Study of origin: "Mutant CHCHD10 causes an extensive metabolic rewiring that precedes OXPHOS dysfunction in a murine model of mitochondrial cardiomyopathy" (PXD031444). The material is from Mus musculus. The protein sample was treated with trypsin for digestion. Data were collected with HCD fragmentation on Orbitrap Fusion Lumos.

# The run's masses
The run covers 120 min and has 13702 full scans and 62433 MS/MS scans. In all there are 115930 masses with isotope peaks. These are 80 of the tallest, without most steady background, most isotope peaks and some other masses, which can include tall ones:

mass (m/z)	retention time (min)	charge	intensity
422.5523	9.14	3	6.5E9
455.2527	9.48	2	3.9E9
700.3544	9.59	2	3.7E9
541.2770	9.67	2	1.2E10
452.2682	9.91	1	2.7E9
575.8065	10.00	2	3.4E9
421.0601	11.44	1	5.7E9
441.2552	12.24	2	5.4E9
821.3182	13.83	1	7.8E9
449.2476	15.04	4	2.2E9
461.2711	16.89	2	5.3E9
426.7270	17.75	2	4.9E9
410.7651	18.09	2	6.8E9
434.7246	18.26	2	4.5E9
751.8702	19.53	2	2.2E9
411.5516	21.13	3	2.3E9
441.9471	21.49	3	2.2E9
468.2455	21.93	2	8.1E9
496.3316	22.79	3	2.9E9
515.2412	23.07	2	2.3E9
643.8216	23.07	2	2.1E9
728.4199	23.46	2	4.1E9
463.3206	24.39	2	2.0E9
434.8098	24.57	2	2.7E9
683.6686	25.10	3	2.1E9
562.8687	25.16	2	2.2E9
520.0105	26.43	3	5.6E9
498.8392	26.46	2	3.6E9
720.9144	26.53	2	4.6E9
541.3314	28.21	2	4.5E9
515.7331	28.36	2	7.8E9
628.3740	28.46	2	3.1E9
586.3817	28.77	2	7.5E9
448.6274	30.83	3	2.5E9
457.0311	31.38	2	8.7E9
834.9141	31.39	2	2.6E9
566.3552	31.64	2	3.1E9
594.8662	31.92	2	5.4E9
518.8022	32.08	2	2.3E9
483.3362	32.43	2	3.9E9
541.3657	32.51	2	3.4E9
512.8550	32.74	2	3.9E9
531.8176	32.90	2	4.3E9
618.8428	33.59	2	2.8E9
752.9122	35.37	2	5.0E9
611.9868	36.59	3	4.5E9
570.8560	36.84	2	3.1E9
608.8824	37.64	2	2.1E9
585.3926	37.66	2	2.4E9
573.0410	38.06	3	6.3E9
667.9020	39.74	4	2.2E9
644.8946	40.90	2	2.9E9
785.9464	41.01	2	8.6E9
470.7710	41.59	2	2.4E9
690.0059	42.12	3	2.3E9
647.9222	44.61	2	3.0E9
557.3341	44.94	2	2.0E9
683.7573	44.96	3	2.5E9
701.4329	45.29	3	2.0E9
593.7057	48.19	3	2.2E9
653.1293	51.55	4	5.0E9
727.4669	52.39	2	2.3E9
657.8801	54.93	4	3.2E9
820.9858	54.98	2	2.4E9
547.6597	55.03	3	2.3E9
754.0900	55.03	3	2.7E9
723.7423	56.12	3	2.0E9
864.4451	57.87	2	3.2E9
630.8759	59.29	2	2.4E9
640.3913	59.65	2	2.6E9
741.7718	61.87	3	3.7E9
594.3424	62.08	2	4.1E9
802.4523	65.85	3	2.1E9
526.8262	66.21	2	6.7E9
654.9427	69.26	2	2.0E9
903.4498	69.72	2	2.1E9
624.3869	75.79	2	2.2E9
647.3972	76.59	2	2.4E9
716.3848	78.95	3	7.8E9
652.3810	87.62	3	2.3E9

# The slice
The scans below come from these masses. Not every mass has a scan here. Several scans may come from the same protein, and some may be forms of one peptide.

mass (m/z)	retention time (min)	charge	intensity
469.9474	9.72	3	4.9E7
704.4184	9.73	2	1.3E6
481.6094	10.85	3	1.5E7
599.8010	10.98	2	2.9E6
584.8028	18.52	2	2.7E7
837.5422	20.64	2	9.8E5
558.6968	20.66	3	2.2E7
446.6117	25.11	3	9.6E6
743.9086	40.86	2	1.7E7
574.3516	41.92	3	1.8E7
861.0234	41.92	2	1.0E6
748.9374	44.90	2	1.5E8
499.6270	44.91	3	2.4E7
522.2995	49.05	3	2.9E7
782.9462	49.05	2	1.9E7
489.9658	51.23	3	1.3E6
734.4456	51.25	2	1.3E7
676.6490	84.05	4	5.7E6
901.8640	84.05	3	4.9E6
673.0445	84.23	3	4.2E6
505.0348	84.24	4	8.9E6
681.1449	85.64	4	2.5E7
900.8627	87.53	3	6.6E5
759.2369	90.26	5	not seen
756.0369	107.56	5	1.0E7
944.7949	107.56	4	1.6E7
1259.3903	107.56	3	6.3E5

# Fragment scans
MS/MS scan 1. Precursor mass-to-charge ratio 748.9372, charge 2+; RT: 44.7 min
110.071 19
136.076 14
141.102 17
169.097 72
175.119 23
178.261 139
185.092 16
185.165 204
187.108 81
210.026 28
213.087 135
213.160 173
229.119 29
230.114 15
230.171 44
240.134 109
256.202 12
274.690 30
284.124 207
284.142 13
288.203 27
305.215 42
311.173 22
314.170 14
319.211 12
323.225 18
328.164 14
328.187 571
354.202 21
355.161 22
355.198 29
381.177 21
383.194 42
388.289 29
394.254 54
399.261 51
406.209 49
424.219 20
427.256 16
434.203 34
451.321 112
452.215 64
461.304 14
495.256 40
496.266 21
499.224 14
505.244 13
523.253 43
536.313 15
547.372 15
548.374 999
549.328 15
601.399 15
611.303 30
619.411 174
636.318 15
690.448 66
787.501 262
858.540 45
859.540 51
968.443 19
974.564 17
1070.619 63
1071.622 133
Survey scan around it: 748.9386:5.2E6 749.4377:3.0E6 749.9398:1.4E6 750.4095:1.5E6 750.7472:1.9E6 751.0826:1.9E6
Peptide: VIDVPDAPAAPK(+304.21)
Match probability: 99%
Source protein: Myosin-binding protein C, cardiac-type (Mybpc3, O70468)
Fragment annotation:
| m/z | ion |
|---|---|
| 451.321 | y1 +K(+304.21) |
| 548.374 | y2 +P |
| 619.411 | y3 +A |
| 690.448 | y4 +A |
| 787.501 | y5 +P |
| 858.540 | y6 +A |
| 1070.619 | y8 +PD |
| 213.160 | b2 +VI |
| 328.187 | b3 +D |
| 427.256 | b4 +V |
| 601.399 | y3-H2O |
| 185.165 | a2 |
| 399.261 | a4 |
| 141.102 | internal-AP-CO |
| 169.097 | internal-AP |
| 185.092 | internal-PD-CO |
| 213.087 | internal-PD |
| 229.119 | internal-ID |
| 240.134 | internal-APA |
| 284.124 | internal-PDA |
| 311.173 | internal-APAA |
| 355.161 | internal-DAPA |
| 381.177 | internal-PDAP |
| 383.194 | internal-VPDA |
| 452.215 | internal-PDAPA |
| 523.253 | internal-PDAPAA |
| 305.215 | intact tag |

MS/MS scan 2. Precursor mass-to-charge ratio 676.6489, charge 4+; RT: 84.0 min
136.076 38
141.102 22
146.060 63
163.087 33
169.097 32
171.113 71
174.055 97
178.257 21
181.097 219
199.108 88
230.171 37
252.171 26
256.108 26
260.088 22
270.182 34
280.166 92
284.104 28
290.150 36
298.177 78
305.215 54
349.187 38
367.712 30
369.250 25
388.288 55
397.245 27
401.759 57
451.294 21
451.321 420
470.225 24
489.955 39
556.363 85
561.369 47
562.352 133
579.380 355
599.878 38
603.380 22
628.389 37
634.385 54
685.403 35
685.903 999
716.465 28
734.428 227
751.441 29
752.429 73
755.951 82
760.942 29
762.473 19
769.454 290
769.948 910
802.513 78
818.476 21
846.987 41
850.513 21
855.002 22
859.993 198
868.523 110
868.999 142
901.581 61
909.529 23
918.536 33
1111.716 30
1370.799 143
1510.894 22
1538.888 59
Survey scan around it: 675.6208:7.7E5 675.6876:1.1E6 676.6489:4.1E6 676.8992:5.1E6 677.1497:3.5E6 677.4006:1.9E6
Peptide: (+304.21)-LRLDVPISGDPAPTVVW(+3.99)QK(+304.21)
Match probability: 90%
Source protein: Myosin-binding protein C, cardiac-type (Mybpc3, O70468)
Fragment annotation:
| m/z | ion |
|---|---|
| 451.321 | y1 +K(+304.21) |
| 579.380 | y2 +Q |
| 769.454 | y3 +W(+3.99) |
| 868.523 | y4 +V |
| 802.513 | b4 |
| 401.759 | b4 2+ |
| 901.581 | b5 +V |
| 451.294 | b5 2+ |
| 1111.716 | b7 +PI |
| 556.363 | b7 2+ |
| 599.878 | b8 2+ +S |
| 628.389 | b9 2+ +G |
| 1370.799 | b10 +D |
| 685.903 | b10 2+ |
| 734.428 | b11 2+ +P |
| 1538.888 | b12 +A |
| 769.948 | b12 2+ |
| 818.476 | b13 2+ +P |
| 868.999 | b14 2+ +T |
| 918.536 | b15 2+ +V |
| 561.369 | y2-H2O |
| 562.352 | y2-NH3 |
| 751.441 | y3-H2O |
| 752.429 | y3-NH3 |
| 850.513 | y4-H2O |
| 760.942 | b12-H2O 2+ |
| 859.993 | b14-H2O 2+ |
| 909.529 | b15-H2O 2+ |
| 1510.894 | a12 |
| 141.102 | internal-PA-CO |
| 169.097 | internal-PA |
| 171.113 | internal-PT-CO |
| 181.097 | internal-PT-H2O |
| 199.108 | internal-PT |
| 260.088 | internal-SGD |
| 280.166 | internal-PIS-H2O |
| 290.150 | internal-VW(+3.99) |
| 298.177 | internal-PIS |
| 397.245 | internal-VPIS |
| 470.225 | internal-PISGD |
| 305.215 | intact tag |

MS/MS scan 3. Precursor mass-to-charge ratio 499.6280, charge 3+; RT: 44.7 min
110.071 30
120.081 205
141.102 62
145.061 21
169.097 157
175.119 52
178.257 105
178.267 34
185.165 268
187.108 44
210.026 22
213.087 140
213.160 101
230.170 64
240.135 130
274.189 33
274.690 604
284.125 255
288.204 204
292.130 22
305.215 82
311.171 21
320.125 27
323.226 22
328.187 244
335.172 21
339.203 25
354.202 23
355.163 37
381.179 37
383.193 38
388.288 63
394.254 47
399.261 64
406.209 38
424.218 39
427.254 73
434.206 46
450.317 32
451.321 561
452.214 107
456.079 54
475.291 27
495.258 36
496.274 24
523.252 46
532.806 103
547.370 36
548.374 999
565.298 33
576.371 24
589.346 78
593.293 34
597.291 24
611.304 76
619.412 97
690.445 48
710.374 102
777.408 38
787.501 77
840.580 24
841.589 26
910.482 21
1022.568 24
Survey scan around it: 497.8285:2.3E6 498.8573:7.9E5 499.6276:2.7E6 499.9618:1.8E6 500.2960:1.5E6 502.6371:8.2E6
The same neutral mass as scan 1, in a different charge state and at about the same time. Shared peaks include that scan's b2, b3, b4, y1, y2, y3, y4 and y5.
Peptide: VIDVPDAPAAPK(+304.21)
Match probability: 99%
Source protein: Myosin-binding protein C, cardiac-type (Mybpc3, O70468)
Fragment annotation:
| m/z | ion |
|---|---|
| 451.321 | y1 +K(+304.21) |
| 548.374 | y2 +P |
| 274.690 | y2 2+ |
| 619.412 | y3 +A |
| 690.445 | y4 +A |
| 787.501 | y5 +P |
| 394.254 | y5 2+ |
| 213.160 | b2 +VI |
| 328.187 | b3 +D |
| 427.254 | b4 +V |
| 710.374 | b7 +PDA |
| 185.165 | a2 |
| 399.261 | a4 |
| 141.102 | internal-AP-CO |
| 169.097 | internal-AP |
| 213.087 | internal-PD |
| 240.135 | internal-APA |
| 284.125 | internal-PDA |
| 311.171 | internal-APAA |
| 355.163 | internal-DAPA |
| 381.179 | internal-PDAP |
| 383.193 | internal-VPDA |
| 452.214 | internal-PDAPA |
| 523.252 | internal-PDAPAA |
| 305.215 | intact tag |

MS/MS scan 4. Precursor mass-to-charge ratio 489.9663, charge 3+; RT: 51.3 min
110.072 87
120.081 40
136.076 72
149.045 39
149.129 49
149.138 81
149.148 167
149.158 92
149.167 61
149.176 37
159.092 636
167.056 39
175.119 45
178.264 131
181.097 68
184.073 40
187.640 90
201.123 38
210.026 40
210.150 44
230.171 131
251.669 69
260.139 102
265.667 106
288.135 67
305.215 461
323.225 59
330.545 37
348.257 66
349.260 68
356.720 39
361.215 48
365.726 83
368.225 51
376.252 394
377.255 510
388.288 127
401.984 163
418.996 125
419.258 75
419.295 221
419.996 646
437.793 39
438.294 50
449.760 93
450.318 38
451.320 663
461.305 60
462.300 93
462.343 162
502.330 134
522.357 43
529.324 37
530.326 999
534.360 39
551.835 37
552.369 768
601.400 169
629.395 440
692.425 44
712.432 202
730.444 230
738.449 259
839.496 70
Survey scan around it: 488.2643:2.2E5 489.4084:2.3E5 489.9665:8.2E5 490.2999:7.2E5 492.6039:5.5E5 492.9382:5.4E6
Peptide: (+304.21)-PQVTWTK(+304.21)
Match probability: 99%
Source protein: Myosin-binding protein C, cardiac-type (Mybpc3, O70468)
Fragment annotation:
| m/z | ion |
|---|---|
| 451.320 | y1 +K(+304.21) |
| 552.369 | y2 +T |
| 738.449 | y3 +W |
| 839.496 | y4 +T |
| 530.326 | b2 +(+304.21)-PQ |
| 629.395 | b3 +V |
| 730.444 | b4 +T |
| 534.360 | y2-H2O |
| 361.215 | y3-NH3 2+ |
| 712.432 | b4-H2O |
| 502.330 | a2 |
| 601.400 | a3 |
| 201.123 | internal-VT |
| 260.139 | internal-TW-CO |
| 288.135 | internal-TW |
| 159.092 | W immonium |
| 305.215 | intact tag |

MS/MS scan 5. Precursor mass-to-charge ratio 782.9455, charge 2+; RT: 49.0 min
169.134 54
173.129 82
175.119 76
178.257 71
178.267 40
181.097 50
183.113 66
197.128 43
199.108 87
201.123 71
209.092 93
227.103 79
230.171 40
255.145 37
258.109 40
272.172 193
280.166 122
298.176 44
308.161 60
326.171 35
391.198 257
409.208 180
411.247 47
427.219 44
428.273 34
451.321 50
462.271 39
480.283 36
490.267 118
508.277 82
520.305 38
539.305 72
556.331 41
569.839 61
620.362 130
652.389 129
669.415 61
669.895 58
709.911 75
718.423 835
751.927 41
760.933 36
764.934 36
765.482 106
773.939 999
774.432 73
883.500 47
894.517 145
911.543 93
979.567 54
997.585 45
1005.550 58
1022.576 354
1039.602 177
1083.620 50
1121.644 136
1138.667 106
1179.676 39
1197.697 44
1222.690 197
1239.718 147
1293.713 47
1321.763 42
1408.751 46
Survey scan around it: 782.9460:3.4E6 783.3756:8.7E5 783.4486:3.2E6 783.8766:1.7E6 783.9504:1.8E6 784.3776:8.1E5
Peptide: EPVTVQEILQRPR
Match probability: 99%
Source protein: Myosin-binding protein C, cardiac-type (Mybpc3, O70468)
Fragment annotation:
| m/z | ion |
|---|---|
| 175.119 | y1 +R |
| 272.172 | y2 +P |
| 428.273 | y3 +R |
| 556.331 | y4 +Q |
| 669.415 | y5 +L |
| 911.543 | y7 +EI |
| 1039.602 | y8 +Q |
| 520.305 | y8 2+ |
| 1138.667 | y9 +V |
| 569.839 | y9 2+ |
| 1239.718 | y10 +T |
| 620.362 | y10 2+ |
| 669.895 | y11 2+ +V |
| 718.423 | y12 2+ +P |
| 227.103 | b2 +EP |
| 326.171 | b3 +V |
| 427.219 | b4 +T |
| 1293.713 | b11 |
| 255.145 | y2-NH3 |
| 411.247 | y3-NH3 |
| 539.305 | y4-NH3 |
| 652.389 | y5-NH3 |
| 894.517 | y7-NH3 |
| 1022.576 | y8-NH3 |
| 1121.644 | y9-NH3 |
| 1222.690 | y10-NH3 |
| 1321.763 | y11-NH3 |
| 709.911 | y12-NH3 2+ |
| 209.092 | b2-H2O |
| 308.161 | b3-H2O |
| 409.208 | b4-H2O |
| 508.277 | b5-H2O |
| 199.108 | a2 |
| 298.176 | a3 |
| 773.939 | precursor-H2O 2+ |
| 774.432 | precursor-NH3 2+ |
| 169.134 | internal-PV-CO |
| 173.129 | internal-VT-CO |
| 183.113 | internal-VT-H2O |
| 197.128 | internal-PV |
| 201.123 | internal-VT |
| 258.109 | internal-QE |

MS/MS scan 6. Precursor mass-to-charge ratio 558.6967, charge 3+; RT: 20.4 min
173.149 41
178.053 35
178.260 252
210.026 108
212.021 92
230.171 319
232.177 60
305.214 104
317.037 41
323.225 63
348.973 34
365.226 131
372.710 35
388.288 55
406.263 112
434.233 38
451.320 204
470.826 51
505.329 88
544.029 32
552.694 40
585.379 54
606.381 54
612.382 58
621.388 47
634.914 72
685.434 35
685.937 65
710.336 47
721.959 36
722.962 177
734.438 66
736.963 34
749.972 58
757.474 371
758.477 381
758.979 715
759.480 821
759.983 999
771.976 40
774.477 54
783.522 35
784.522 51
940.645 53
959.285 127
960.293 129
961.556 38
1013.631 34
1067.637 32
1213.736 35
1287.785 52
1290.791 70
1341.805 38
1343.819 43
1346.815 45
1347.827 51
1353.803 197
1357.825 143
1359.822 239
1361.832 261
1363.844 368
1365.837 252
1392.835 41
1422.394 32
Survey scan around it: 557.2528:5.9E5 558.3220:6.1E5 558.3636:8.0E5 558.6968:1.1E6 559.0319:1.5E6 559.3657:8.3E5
Peptide: (+304.21)-TVTQGK(+304.21)K(+304.21)
Match probability: 90%
Source protein: Myosin-binding protein C, cardiac-type (Mybpc3, O70468)
Fragment annotation:
| m/z | ion |
|---|---|
| 451.320 | y1 +K(+304.21) |
| 940.645 | y3 +GK(+304.21) |
| 470.826 | y3 2+ |
| 585.379 | y5 2+ +TQ |
| 634.914 | y6 2+ +V |
| 406.263 | b1 +(+304.21)-T |
| 505.329 | b2 +V |
| 606.381 | b3 +T |
| 734.438 | b4 +Q |
| 612.382 | b6 2+ +GK(+304.21) |
| 552.694 | precursor-H2O 3+ |
| 305.214 | intact tag |

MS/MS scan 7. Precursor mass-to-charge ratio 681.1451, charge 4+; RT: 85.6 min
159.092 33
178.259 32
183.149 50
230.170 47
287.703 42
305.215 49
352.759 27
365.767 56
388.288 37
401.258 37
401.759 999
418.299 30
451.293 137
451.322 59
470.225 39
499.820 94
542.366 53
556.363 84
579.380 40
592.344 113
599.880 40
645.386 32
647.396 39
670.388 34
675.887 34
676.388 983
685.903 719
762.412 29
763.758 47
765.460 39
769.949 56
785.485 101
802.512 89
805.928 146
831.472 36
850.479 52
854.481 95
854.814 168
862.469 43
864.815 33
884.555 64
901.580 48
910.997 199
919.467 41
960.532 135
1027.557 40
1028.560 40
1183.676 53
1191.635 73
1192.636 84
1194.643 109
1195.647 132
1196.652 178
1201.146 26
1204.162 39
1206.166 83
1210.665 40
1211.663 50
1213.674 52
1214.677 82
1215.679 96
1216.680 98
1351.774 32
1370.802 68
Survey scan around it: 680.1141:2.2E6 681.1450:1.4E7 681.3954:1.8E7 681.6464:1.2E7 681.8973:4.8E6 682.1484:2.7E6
Peptide: no confident match

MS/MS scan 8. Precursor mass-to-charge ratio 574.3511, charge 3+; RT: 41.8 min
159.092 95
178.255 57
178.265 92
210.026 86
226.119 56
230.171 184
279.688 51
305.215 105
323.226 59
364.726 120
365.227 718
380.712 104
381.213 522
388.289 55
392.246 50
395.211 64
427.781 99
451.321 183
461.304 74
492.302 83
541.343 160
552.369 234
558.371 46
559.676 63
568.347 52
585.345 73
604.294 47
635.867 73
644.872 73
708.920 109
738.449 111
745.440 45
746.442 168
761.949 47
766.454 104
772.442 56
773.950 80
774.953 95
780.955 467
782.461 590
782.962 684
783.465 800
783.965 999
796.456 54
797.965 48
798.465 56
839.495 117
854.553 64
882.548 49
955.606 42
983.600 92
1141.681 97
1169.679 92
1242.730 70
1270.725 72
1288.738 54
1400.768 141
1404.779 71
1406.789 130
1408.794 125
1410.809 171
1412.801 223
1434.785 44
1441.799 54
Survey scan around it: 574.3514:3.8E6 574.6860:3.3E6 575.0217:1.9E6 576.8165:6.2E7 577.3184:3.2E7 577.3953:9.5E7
Against scan 4, this peptide measures about 253.15 Da heavier. Recurring here: that scan's y1, y2, y3 and y4. Moved by the same mass: scan 4's b3 to 882.548 (b5 here), b4 to 983.600 (b6 here).
Peptide: (+304.21)-PRPQVTWTK(+304.21)
Match probability: 99%
Source protein: Myosin-binding protein C, cardiac-type (Mybpc3, O70468)
Fragment annotation:
| m/z | ion |
|---|---|
| 451.321 | y1 +K(+304.21) |
| 552.369 | y2 +T |
| 738.449 | y3 +W |
| 839.495 | y4 +T |
| 558.371 | b2 +(+304.21)-PR |
| 279.688 | b2 2+ |
| 392.246 | b4 2+ +PQ |
| 882.548 | b5 +V |
| 983.600 | b6 +T |
| 492.302 | b6 2+ |
| 1169.679 | b7 +W |
| 585.345 | b7 2+ |
| 1270.725 | b8 +T |
| 635.867 | b8 2+ |
| 541.343 | b2-NH3 |
| 766.454 | b4-NH3 |
| 854.553 | a5 |
| 955.606 | a6 |
| 1141.681 | a7 |
| 1242.730 | a8 |
| 568.347 | precursor-H2O 3+ |
| 159.092 | W immonium |
| 305.215 | intact tag |

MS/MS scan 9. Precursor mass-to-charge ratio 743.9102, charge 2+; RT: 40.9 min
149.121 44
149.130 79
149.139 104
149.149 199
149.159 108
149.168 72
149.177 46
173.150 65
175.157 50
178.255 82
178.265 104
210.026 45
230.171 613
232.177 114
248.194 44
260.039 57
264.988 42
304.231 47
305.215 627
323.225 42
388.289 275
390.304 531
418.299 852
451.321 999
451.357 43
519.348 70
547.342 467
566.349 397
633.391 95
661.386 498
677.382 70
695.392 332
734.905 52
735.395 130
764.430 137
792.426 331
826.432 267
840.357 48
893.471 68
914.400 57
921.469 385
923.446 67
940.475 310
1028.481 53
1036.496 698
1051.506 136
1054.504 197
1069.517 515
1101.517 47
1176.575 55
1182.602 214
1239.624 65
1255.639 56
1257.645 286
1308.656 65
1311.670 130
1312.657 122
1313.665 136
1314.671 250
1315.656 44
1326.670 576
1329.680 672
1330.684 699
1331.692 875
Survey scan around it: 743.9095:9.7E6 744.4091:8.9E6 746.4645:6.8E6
Peptide: (+304.21)-IENMEDK(+304.21)
Match probability: 99%
Source protein: Myosin-binding protein C, cardiac-type (Mybpc3, O70468)
Fragment annotation:
| m/z | ion |
|---|---|
| 451.321 | y1 +K(+304.21) |
| 566.349 | y2 +D |
| 695.392 | y3 +E |
| 826.432 | y4 +M |
| 940.475 | y5 +N |
| 1069.517 | y6 +E |
| 418.299 | b1 +(+304.21)-I |
| 547.342 | b2 +E |
| 661.386 | b3 +N |
| 792.426 | b4 +M |
| 921.469 | b5 +E |
| 1036.496 | b6 +D |
| 677.382 | y3-H2O |
| 923.446 | y5-NH3 |
| 1051.506 | y6-H2O |
| 390.304 | a1 |
| 519.348 | a2 |
| 633.391 | a3 |
| 764.430 | a4 |
| 893.471 | a5 |
| 734.905 | precursor-H2O 2+ |
| 735.395 | precursor-NH3 2+ |
| 305.215 | intact tag |

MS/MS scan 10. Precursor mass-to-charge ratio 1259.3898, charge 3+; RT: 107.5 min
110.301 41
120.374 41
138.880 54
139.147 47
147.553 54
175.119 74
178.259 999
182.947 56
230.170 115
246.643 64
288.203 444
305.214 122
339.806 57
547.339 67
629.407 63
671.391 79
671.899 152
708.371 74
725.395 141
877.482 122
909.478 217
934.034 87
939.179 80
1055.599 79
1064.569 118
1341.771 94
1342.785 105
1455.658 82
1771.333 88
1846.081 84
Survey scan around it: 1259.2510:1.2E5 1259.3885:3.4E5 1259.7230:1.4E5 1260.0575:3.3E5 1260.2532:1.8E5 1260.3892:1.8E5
Peptide: (+304.21)-IENMEDK(+304.21)ATLILQIVDK(+304.21)PSPPQDIR
Match probability: 90%
Source protein: Myosin-binding protein C, cardiac-type (Mybpc3, O70468)
Fragment annotation:
| m/z | ion |
|---|---|
| 175.119 | y1 +R |
| 288.203 | y2 +I |
| 725.395 | y6 |
| 909.478 | y8 +PS |
| 1341.771 | y9 +K(+304.21) |
| 671.391 | y9 2+ |
| 547.339 | b2 +(+304.21)-IE |
| 877.482 | b10 2+ |
| 934.034 | b11 2+ +I |
| 708.371 | y6-NH3 |
| 305.214 | intact tag |
| 1342.785 | y9 iso1 |

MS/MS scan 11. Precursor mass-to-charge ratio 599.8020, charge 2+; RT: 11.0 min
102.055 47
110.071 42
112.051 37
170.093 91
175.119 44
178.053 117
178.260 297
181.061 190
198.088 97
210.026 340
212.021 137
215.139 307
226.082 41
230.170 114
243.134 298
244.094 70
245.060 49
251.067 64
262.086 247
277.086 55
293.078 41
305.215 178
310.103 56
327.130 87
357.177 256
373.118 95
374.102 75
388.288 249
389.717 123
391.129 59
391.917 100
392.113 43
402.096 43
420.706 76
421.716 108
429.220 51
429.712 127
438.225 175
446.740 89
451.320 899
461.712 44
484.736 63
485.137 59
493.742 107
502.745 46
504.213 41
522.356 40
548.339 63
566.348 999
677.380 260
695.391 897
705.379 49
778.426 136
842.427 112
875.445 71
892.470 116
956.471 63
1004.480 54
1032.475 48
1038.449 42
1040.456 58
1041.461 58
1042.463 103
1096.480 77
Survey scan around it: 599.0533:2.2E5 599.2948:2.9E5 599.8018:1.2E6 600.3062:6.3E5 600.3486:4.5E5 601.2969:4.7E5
Compared with scan 9, this peptide measures about 288.22 Da lighter. Recurring here: that scan's y1, y2 and y3. Moved by the same mass: that scan's b4 to 504.213.
Peptide: IENM(+15.99)EDK(+304.21)
Match probability: 98%
Source protein: Myosin-binding protein C, cardiac-type (Mybpc3, O70468)
Fragment annotation:
| m/z | ion |
|---|---|
| 451.320 | y1 +K(+304.21) |
| 566.348 | y2 +D |
| 695.391 | y3 +E |
| 842.427 | y4 +M(+15.99) |
| 421.716 | y4 2+ |
| 956.471 | y5 +N |
| 243.134 | b2 +IE |
| 357.177 | b3 +N |
| 504.213 | b4 +M(+15.99) |
| 548.339 | y2-H2O |
| 677.380 | y3-H2O |
| 778.426 | y4-CH4SO |
| 389.717 | y4-CH4SO 2+ |
| 892.470 | y5-CH4SO |
| 215.139 | a2 |
| 226.082 | internal-EN-H2O |
| 244.094 | internal-EN |
| 262.086 | internal-NM(+15.99) |
| 277.086 | internal-M(+15.99)E |
| 373.118 | internal-ENM(+15.99)-H2O |
| 374.102 | internal-M(+15.99)ED-H2O |
| 391.129 | internal-ENM(+15.99) |
| 392.113 | internal-M(+15.99)ED |
| 102.055 | E immonium |
| 305.215 | intact tag |

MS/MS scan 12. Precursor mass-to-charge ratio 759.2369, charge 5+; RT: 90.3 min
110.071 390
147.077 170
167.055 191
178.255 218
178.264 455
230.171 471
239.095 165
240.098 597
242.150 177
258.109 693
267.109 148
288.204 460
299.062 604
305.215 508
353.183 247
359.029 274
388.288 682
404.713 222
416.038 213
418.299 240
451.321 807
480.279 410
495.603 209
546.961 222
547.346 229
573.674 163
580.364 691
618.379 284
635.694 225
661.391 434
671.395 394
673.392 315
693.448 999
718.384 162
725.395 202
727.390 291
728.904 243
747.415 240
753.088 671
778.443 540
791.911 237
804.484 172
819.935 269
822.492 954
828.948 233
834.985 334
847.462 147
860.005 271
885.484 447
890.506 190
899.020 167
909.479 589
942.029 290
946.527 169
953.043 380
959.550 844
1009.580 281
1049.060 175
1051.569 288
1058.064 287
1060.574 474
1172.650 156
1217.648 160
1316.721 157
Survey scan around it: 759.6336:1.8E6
Compared with scan 10, the neutral mass is about 16.00 Da heavier. Shared peaks include that scan's b2, y2, y6, y8 and y9 2+. Moved by the same mass, divided by the ion's charge: that scan's b10 2+ to 885.484, b11 2+ to 942.029.
Peptide: (+304.21)-IENM(+15.99)EDK(+304.21)ATLILQIVDK(+304.21)PSPPQDIR
Match probability: 99%
Source protein: Myosin-binding protein C, cardiac-type (Mybpc3, O70468)
Fragment annotation:
| m/z | ion |
|---|---|
| 288.204 | y2 +IR |
| 725.395 | y6 |
| 909.479 | y8 +PS |
| 671.395 | y9 2+ +K(+304.21) |
| 728.904 | y10 2+ +D |
| 778.443 | y11 2+ +V |
| 834.985 | y12 2+ +I |
| 899.020 | y13 2+ +Q |
| 418.299 | b1 +(+304.21)-I |
| 547.346 | b2 +E |
| 661.391 | b3 +N |
| 828.948 | b9 2+ |
| 885.484 | b10 2+ +L |
| 942.029 | b11 2+ +I |
| 890.506 | y13-NH3 2+ |
| 819.935 | b9-H2O 2+ |
| 305.215 | intact tag |

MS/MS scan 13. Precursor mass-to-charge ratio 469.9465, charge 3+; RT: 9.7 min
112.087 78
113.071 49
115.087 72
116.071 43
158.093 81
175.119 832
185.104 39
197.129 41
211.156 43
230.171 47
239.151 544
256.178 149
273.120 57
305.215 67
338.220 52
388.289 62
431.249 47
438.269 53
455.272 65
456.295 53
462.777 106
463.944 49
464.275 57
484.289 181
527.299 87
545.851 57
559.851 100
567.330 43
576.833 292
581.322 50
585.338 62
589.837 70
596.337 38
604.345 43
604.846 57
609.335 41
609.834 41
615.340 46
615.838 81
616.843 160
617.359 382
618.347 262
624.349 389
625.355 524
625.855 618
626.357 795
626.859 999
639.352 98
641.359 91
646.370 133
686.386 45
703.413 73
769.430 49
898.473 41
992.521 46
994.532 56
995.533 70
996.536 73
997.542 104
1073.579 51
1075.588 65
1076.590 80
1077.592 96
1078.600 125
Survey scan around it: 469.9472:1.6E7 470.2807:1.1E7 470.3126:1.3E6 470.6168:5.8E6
Peptide: VRVETTK(+304.21)DR
Match probability: 99%
Source protein: Myosin-binding protein C, cardiac-type (Mybpc3, O70468)
Fragment annotation:
| m/z | ion |
|---|---|
| 175.119 | y1 +R |
| 462.777 | y5 2+ |
| 527.299 | y6 2+ +E |
| 576.833 | y7 2+ +V |
| 256.178 | b2 +VR |
| 484.289 | b4 +VE |
| 585.338 | b5 +T |
| 686.386 | b6 +T |
| 559.851 | b7 2+ +K(+304.21) |
| 617.359 | b8 2+ +D |
| 158.093 | y1-NH3 |
| 273.120 | y2-NH3 |
| 646.370 | y8-NH3 2+ |
| 239.151 | b2-NH3 |
| 338.220 | b3-NH3 |
| 567.330 | b5-H2O |
| 456.295 | a4 |
| 463.944 | precursor-H2O 3+ |
| 464.275 | precursor-NH3 3+ |
| 112.087 | R-NH3 immonium |
| 305.215 | intact tag |

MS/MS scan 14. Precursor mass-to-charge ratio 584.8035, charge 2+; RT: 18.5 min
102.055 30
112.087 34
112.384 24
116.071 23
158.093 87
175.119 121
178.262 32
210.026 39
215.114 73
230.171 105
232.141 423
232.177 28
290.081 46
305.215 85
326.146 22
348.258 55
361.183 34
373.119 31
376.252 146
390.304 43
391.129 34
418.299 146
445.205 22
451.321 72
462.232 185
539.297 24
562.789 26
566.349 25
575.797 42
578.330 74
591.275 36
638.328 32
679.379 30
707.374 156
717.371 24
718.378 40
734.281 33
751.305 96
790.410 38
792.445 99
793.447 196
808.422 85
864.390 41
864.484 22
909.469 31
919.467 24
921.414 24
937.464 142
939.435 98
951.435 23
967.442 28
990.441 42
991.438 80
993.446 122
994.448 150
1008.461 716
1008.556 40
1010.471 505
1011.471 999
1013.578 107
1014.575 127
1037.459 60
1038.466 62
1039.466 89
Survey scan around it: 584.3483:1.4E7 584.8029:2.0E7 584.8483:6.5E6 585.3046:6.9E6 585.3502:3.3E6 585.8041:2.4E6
Peptide: (+304.21)-LC(+57.02)ETEGR
Match probability: 99%
Source protein: Myosin-binding protein C, cardiac-type (Mybpc3, O70468)
Fragment annotation:
| m/z | ion |
|---|---|
| 175.119 | y1 +R |
| 232.141 | y2 +G |
| 361.183 | y3 +E |
| 462.232 | y4 +T |
| 591.275 | y5 +E |
| 751.305 | y6 +C(+57.02) |
| 418.299 | b1 +(+304.21)-L |
| 578.330 | b2 +C(+57.02) |
| 707.374 | b3 +E |
| 808.422 | b4 +T |
| 937.464 | b5 +E |
| 158.093 | y1-NH3 |
| 215.114 | y2-NH3 |
| 445.205 | y4-NH3 |
| 734.281 | y6-NH3 |
| 790.410 | b4-H2O |
| 390.304 | a1 |
| 679.379 | a3 |
| 909.469 | a5 |
| 575.797 | precursor-H2O 2+ |
| 373.119 | internal-C(+57.02)ET-H2O |
| 391.129 | internal-C(+57.02)ET |
| 102.055 | E immonium |
| 112.087 | R-NH3 immonium |
| 305.215 | intact tag |

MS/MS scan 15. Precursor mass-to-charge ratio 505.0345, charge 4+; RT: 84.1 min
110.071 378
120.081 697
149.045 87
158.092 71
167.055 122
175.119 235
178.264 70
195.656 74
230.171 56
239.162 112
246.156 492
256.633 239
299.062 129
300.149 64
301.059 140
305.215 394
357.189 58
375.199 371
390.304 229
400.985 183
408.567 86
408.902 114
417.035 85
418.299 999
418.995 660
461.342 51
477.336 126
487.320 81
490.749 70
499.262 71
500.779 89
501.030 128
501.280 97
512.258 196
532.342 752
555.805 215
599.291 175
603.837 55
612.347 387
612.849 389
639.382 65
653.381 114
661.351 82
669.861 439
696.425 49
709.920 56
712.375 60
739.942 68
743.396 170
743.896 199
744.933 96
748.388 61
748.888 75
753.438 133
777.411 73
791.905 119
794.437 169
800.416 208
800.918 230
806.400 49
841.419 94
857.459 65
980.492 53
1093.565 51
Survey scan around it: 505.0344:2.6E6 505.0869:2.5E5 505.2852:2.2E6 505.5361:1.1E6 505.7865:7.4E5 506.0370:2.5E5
Peptide: (+304.21)-LNFDLLRELSHEAR
Match probability: 99%
Source protein: Myosin-binding protein C, cardiac-type (Mybpc3, O70468)
Fragment annotation:
| m/z | ion |
|---|---|
| 175.119 | y1 +R |
| 246.156 | y2 +A |
| 375.199 | y3 +E |
| 512.258 | y4 +H |
| 256.633 | y4 2+ |
| 599.291 | y5 +S |
| 300.149 | y5 2+ |
| 712.375 | y6 +L |
| 841.419 | y7 +E |
| 499.262 | y8 2+ +R |
| 555.805 | y9 2+ +L |
| 612.347 | y10 2+ +L |
| 408.567 | y10 3+ |
| 669.861 | y11 2+ +D |
| 743.396 | y12 2+ +F |
| 800.416 | y13 2+ +N |
| 418.299 | b1 +(+304.21)-L |
| 532.342 | b2 +N |
| 794.437 | b4 +FD |
| 653.381 | b8 2+ |
| 709.920 | b9 2+ +L |
| 753.438 | b10 2+ +S |
| 158.092 | y1-NH3 |
| 357.189 | y3-H2O |
| 980.492 | y8-NH3 |
| 490.749 | y8-NH3 2+ |
| 603.837 | y10-NH3 2+ |
| 661.351 | y11-NH3 2+ |
| 791.905 | y13-NH3 2+ |
| 777.411 | b4-NH3 |
| 390.304 | a1 |
| 500.779 | precursor-NH3 4+ |
| 110.071 | H immonium |
| 120.081 | F immonium |
| 305.215 | intact tag |
| 408.902 | y10 3+ iso1 |
| 501.030 | precursor-NH3 4+ iso1 |
| 501.280 | precursor-NH3 4+ iso2 |
| 612.849 | y10 2+ iso1 |
| 743.896 | y12 2+ iso1 |
| 800.918 | y13 2+ iso1 |

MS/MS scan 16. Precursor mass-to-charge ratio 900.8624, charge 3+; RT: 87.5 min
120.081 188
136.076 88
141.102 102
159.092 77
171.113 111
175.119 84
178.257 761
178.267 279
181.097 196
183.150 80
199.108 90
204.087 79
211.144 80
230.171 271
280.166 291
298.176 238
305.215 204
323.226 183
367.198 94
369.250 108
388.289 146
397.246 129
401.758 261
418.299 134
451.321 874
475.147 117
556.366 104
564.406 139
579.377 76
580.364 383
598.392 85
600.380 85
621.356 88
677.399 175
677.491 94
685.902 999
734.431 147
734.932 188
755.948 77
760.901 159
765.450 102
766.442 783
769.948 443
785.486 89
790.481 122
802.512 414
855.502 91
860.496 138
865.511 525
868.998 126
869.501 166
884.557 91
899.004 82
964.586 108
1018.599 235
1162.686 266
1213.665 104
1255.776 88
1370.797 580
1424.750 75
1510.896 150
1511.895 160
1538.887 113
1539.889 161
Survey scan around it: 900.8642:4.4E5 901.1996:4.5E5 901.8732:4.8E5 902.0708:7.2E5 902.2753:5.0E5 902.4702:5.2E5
Against scan 2, this peptide measures about 3.00 Da lighter. Shared peaks include that scan's b7 2+, b10, b10 2+, b11 2+, b12, b12 2+, b14 2+ and y1. Shifted by that mass: that scan's y3 to 766.442, y4 to 865.511.
Peptide: (+304.21)-LRLDVPISGDPAPTVVWQ(+0.98)K(+304.21)
Match probability: 99%
Source protein: Myosin-binding protein C, cardiac-type (Mybpc3, O70468)
Fragment annotation:
| m/z | ion |
|---|---|
| 451.321 | y1 +K(+304.21) |
| 580.364 | y2 +Q(+0.98) |
| 766.442 | y3 +W |
| 865.511 | y4 +V |
| 964.586 | y5 +V |
| 1162.686 | y7 +PT |
| 418.299 | b1 +(+304.21)-L |
| 802.512 | b4 +RLD |
| 401.758 | b4 2+ |
| 556.366 | b7 2+ +VPI |
| 1255.776 | b9 +SG |
| 1370.797 | b10 +D |
| 685.902 | b10 2+ |
| 734.431 | b11 2+ +P |
| 1538.887 | b12 +A |
| 769.948 | b12 2+ |
| 868.998 | b14 2+ +PT |
| 785.486 | b4-NH3 |
| 884.557 | b5-NH3 |
| 1510.896 | a12 |
| 171.113 | internal-PT-CO |
| 181.097 | internal-PT-H2O |
| 183.150 | internal-PI-CO |
| 199.108 | internal-PT |
| 211.144 | internal-PI |
| 280.166 | internal-PIS-H2O |
| 298.176 | internal-PIS |
| 367.198 | internal-PAPT |
| 397.246 | internal-VPIS |
| 159.092 | W immonium |
| 305.215 | intact tag |
| 734.932 | b11 2+ iso1 |
| 869.501 | b14 2+ iso1 |
| 1511.895 | a12 iso1 |
| 1539.889 | b12 iso1 |

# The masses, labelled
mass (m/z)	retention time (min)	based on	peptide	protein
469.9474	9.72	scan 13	VRVETTK(+304.21)DR	Mybpc3
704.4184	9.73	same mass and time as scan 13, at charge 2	VRVETTK(+304.21)DR	Mybpc3
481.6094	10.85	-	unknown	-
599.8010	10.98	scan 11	IENM(+15.99)EDK(+304.21)	Mybpc3
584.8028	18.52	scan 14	(+304.21)-LC(+57.02)ETEGR	Mybpc3
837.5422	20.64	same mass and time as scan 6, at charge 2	(+304.21)-TVTQGK(+304.21)K(+304.21)	Mybpc3
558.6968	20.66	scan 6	(+304.21)-TVTQGK(+304.21)K(+304.21)	Mybpc3
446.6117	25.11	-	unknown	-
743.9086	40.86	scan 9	(+304.21)-IENMEDK(+304.21)	Mybpc3
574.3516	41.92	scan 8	(+304.21)-PRPQVTWTK(+304.21)	Mybpc3
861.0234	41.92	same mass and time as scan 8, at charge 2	(+304.21)-PRPQVTWTK(+304.21)	Mybpc3
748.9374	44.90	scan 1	VIDVPDAPAAPK(+304.21)	Mybpc3
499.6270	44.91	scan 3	VIDVPDAPAAPK(+304.21)	Mybpc3
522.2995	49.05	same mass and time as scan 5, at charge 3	EPVTVQEILQRPR	Mybpc3
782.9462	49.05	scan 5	EPVTVQEILQRPR	Mybpc3
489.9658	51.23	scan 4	(+304.21)-PQVTWTK(+304.21)	Mybpc3
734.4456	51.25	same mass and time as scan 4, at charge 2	(+304.21)-PQVTWTK(+304.21)	Mybpc3
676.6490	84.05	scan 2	(+304.21)-LRLDVPISGDPAPTVVW(+3.99)QK(+304.21)	Mybpc3
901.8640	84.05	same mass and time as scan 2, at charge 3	(+304.21)-LRLDVPISGDPAPTVVW(+3.99)QK(+304.21)	Mybpc3
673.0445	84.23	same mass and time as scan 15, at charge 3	(+304.21)-LNFDLLRELSHEAR	Mybpc3
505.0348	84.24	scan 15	(+304.21)-LNFDLLRELSHEAR	Mybpc3
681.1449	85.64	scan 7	unknown	-
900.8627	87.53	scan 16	(+304.21)-LRLDVPISGDPAPTVVWQ(+0.98)K(+304.21)	Mybpc3
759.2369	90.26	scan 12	(+304.21)-IENM(+15.99)EDK(+304.21)ATLILQIVDK(+304.21)PSPPQDIR	Mybpc3
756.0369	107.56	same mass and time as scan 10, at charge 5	(+304.21)-IENMEDK(+304.21)ATLILQIVDK(+304.21)PSPPQDIR	Mybpc3
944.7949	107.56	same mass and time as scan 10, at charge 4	(+304.21)-IENMEDK(+304.21)ATLILQIVDK(+304.21)PSPPQDIR	Mybpc3
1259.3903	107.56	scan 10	(+304.21)-IENMEDK(+304.21)ATLILQIVDK(+304.21)PSPPQDIR	Mybpc3

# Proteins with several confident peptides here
- Scans 1, 2, 3, 4, 5, 6, 8, 9, 10, 11, 12, 13, 14, 15 and 16: 11 peptides of Myosin-binding protein C, cardiac-type (Mybpc3, O70468). These scans cover residues 663-688, 714-729, 764-775, 817-830, 956-968, 997-1005 and 1045-1069 of its 1270 residues.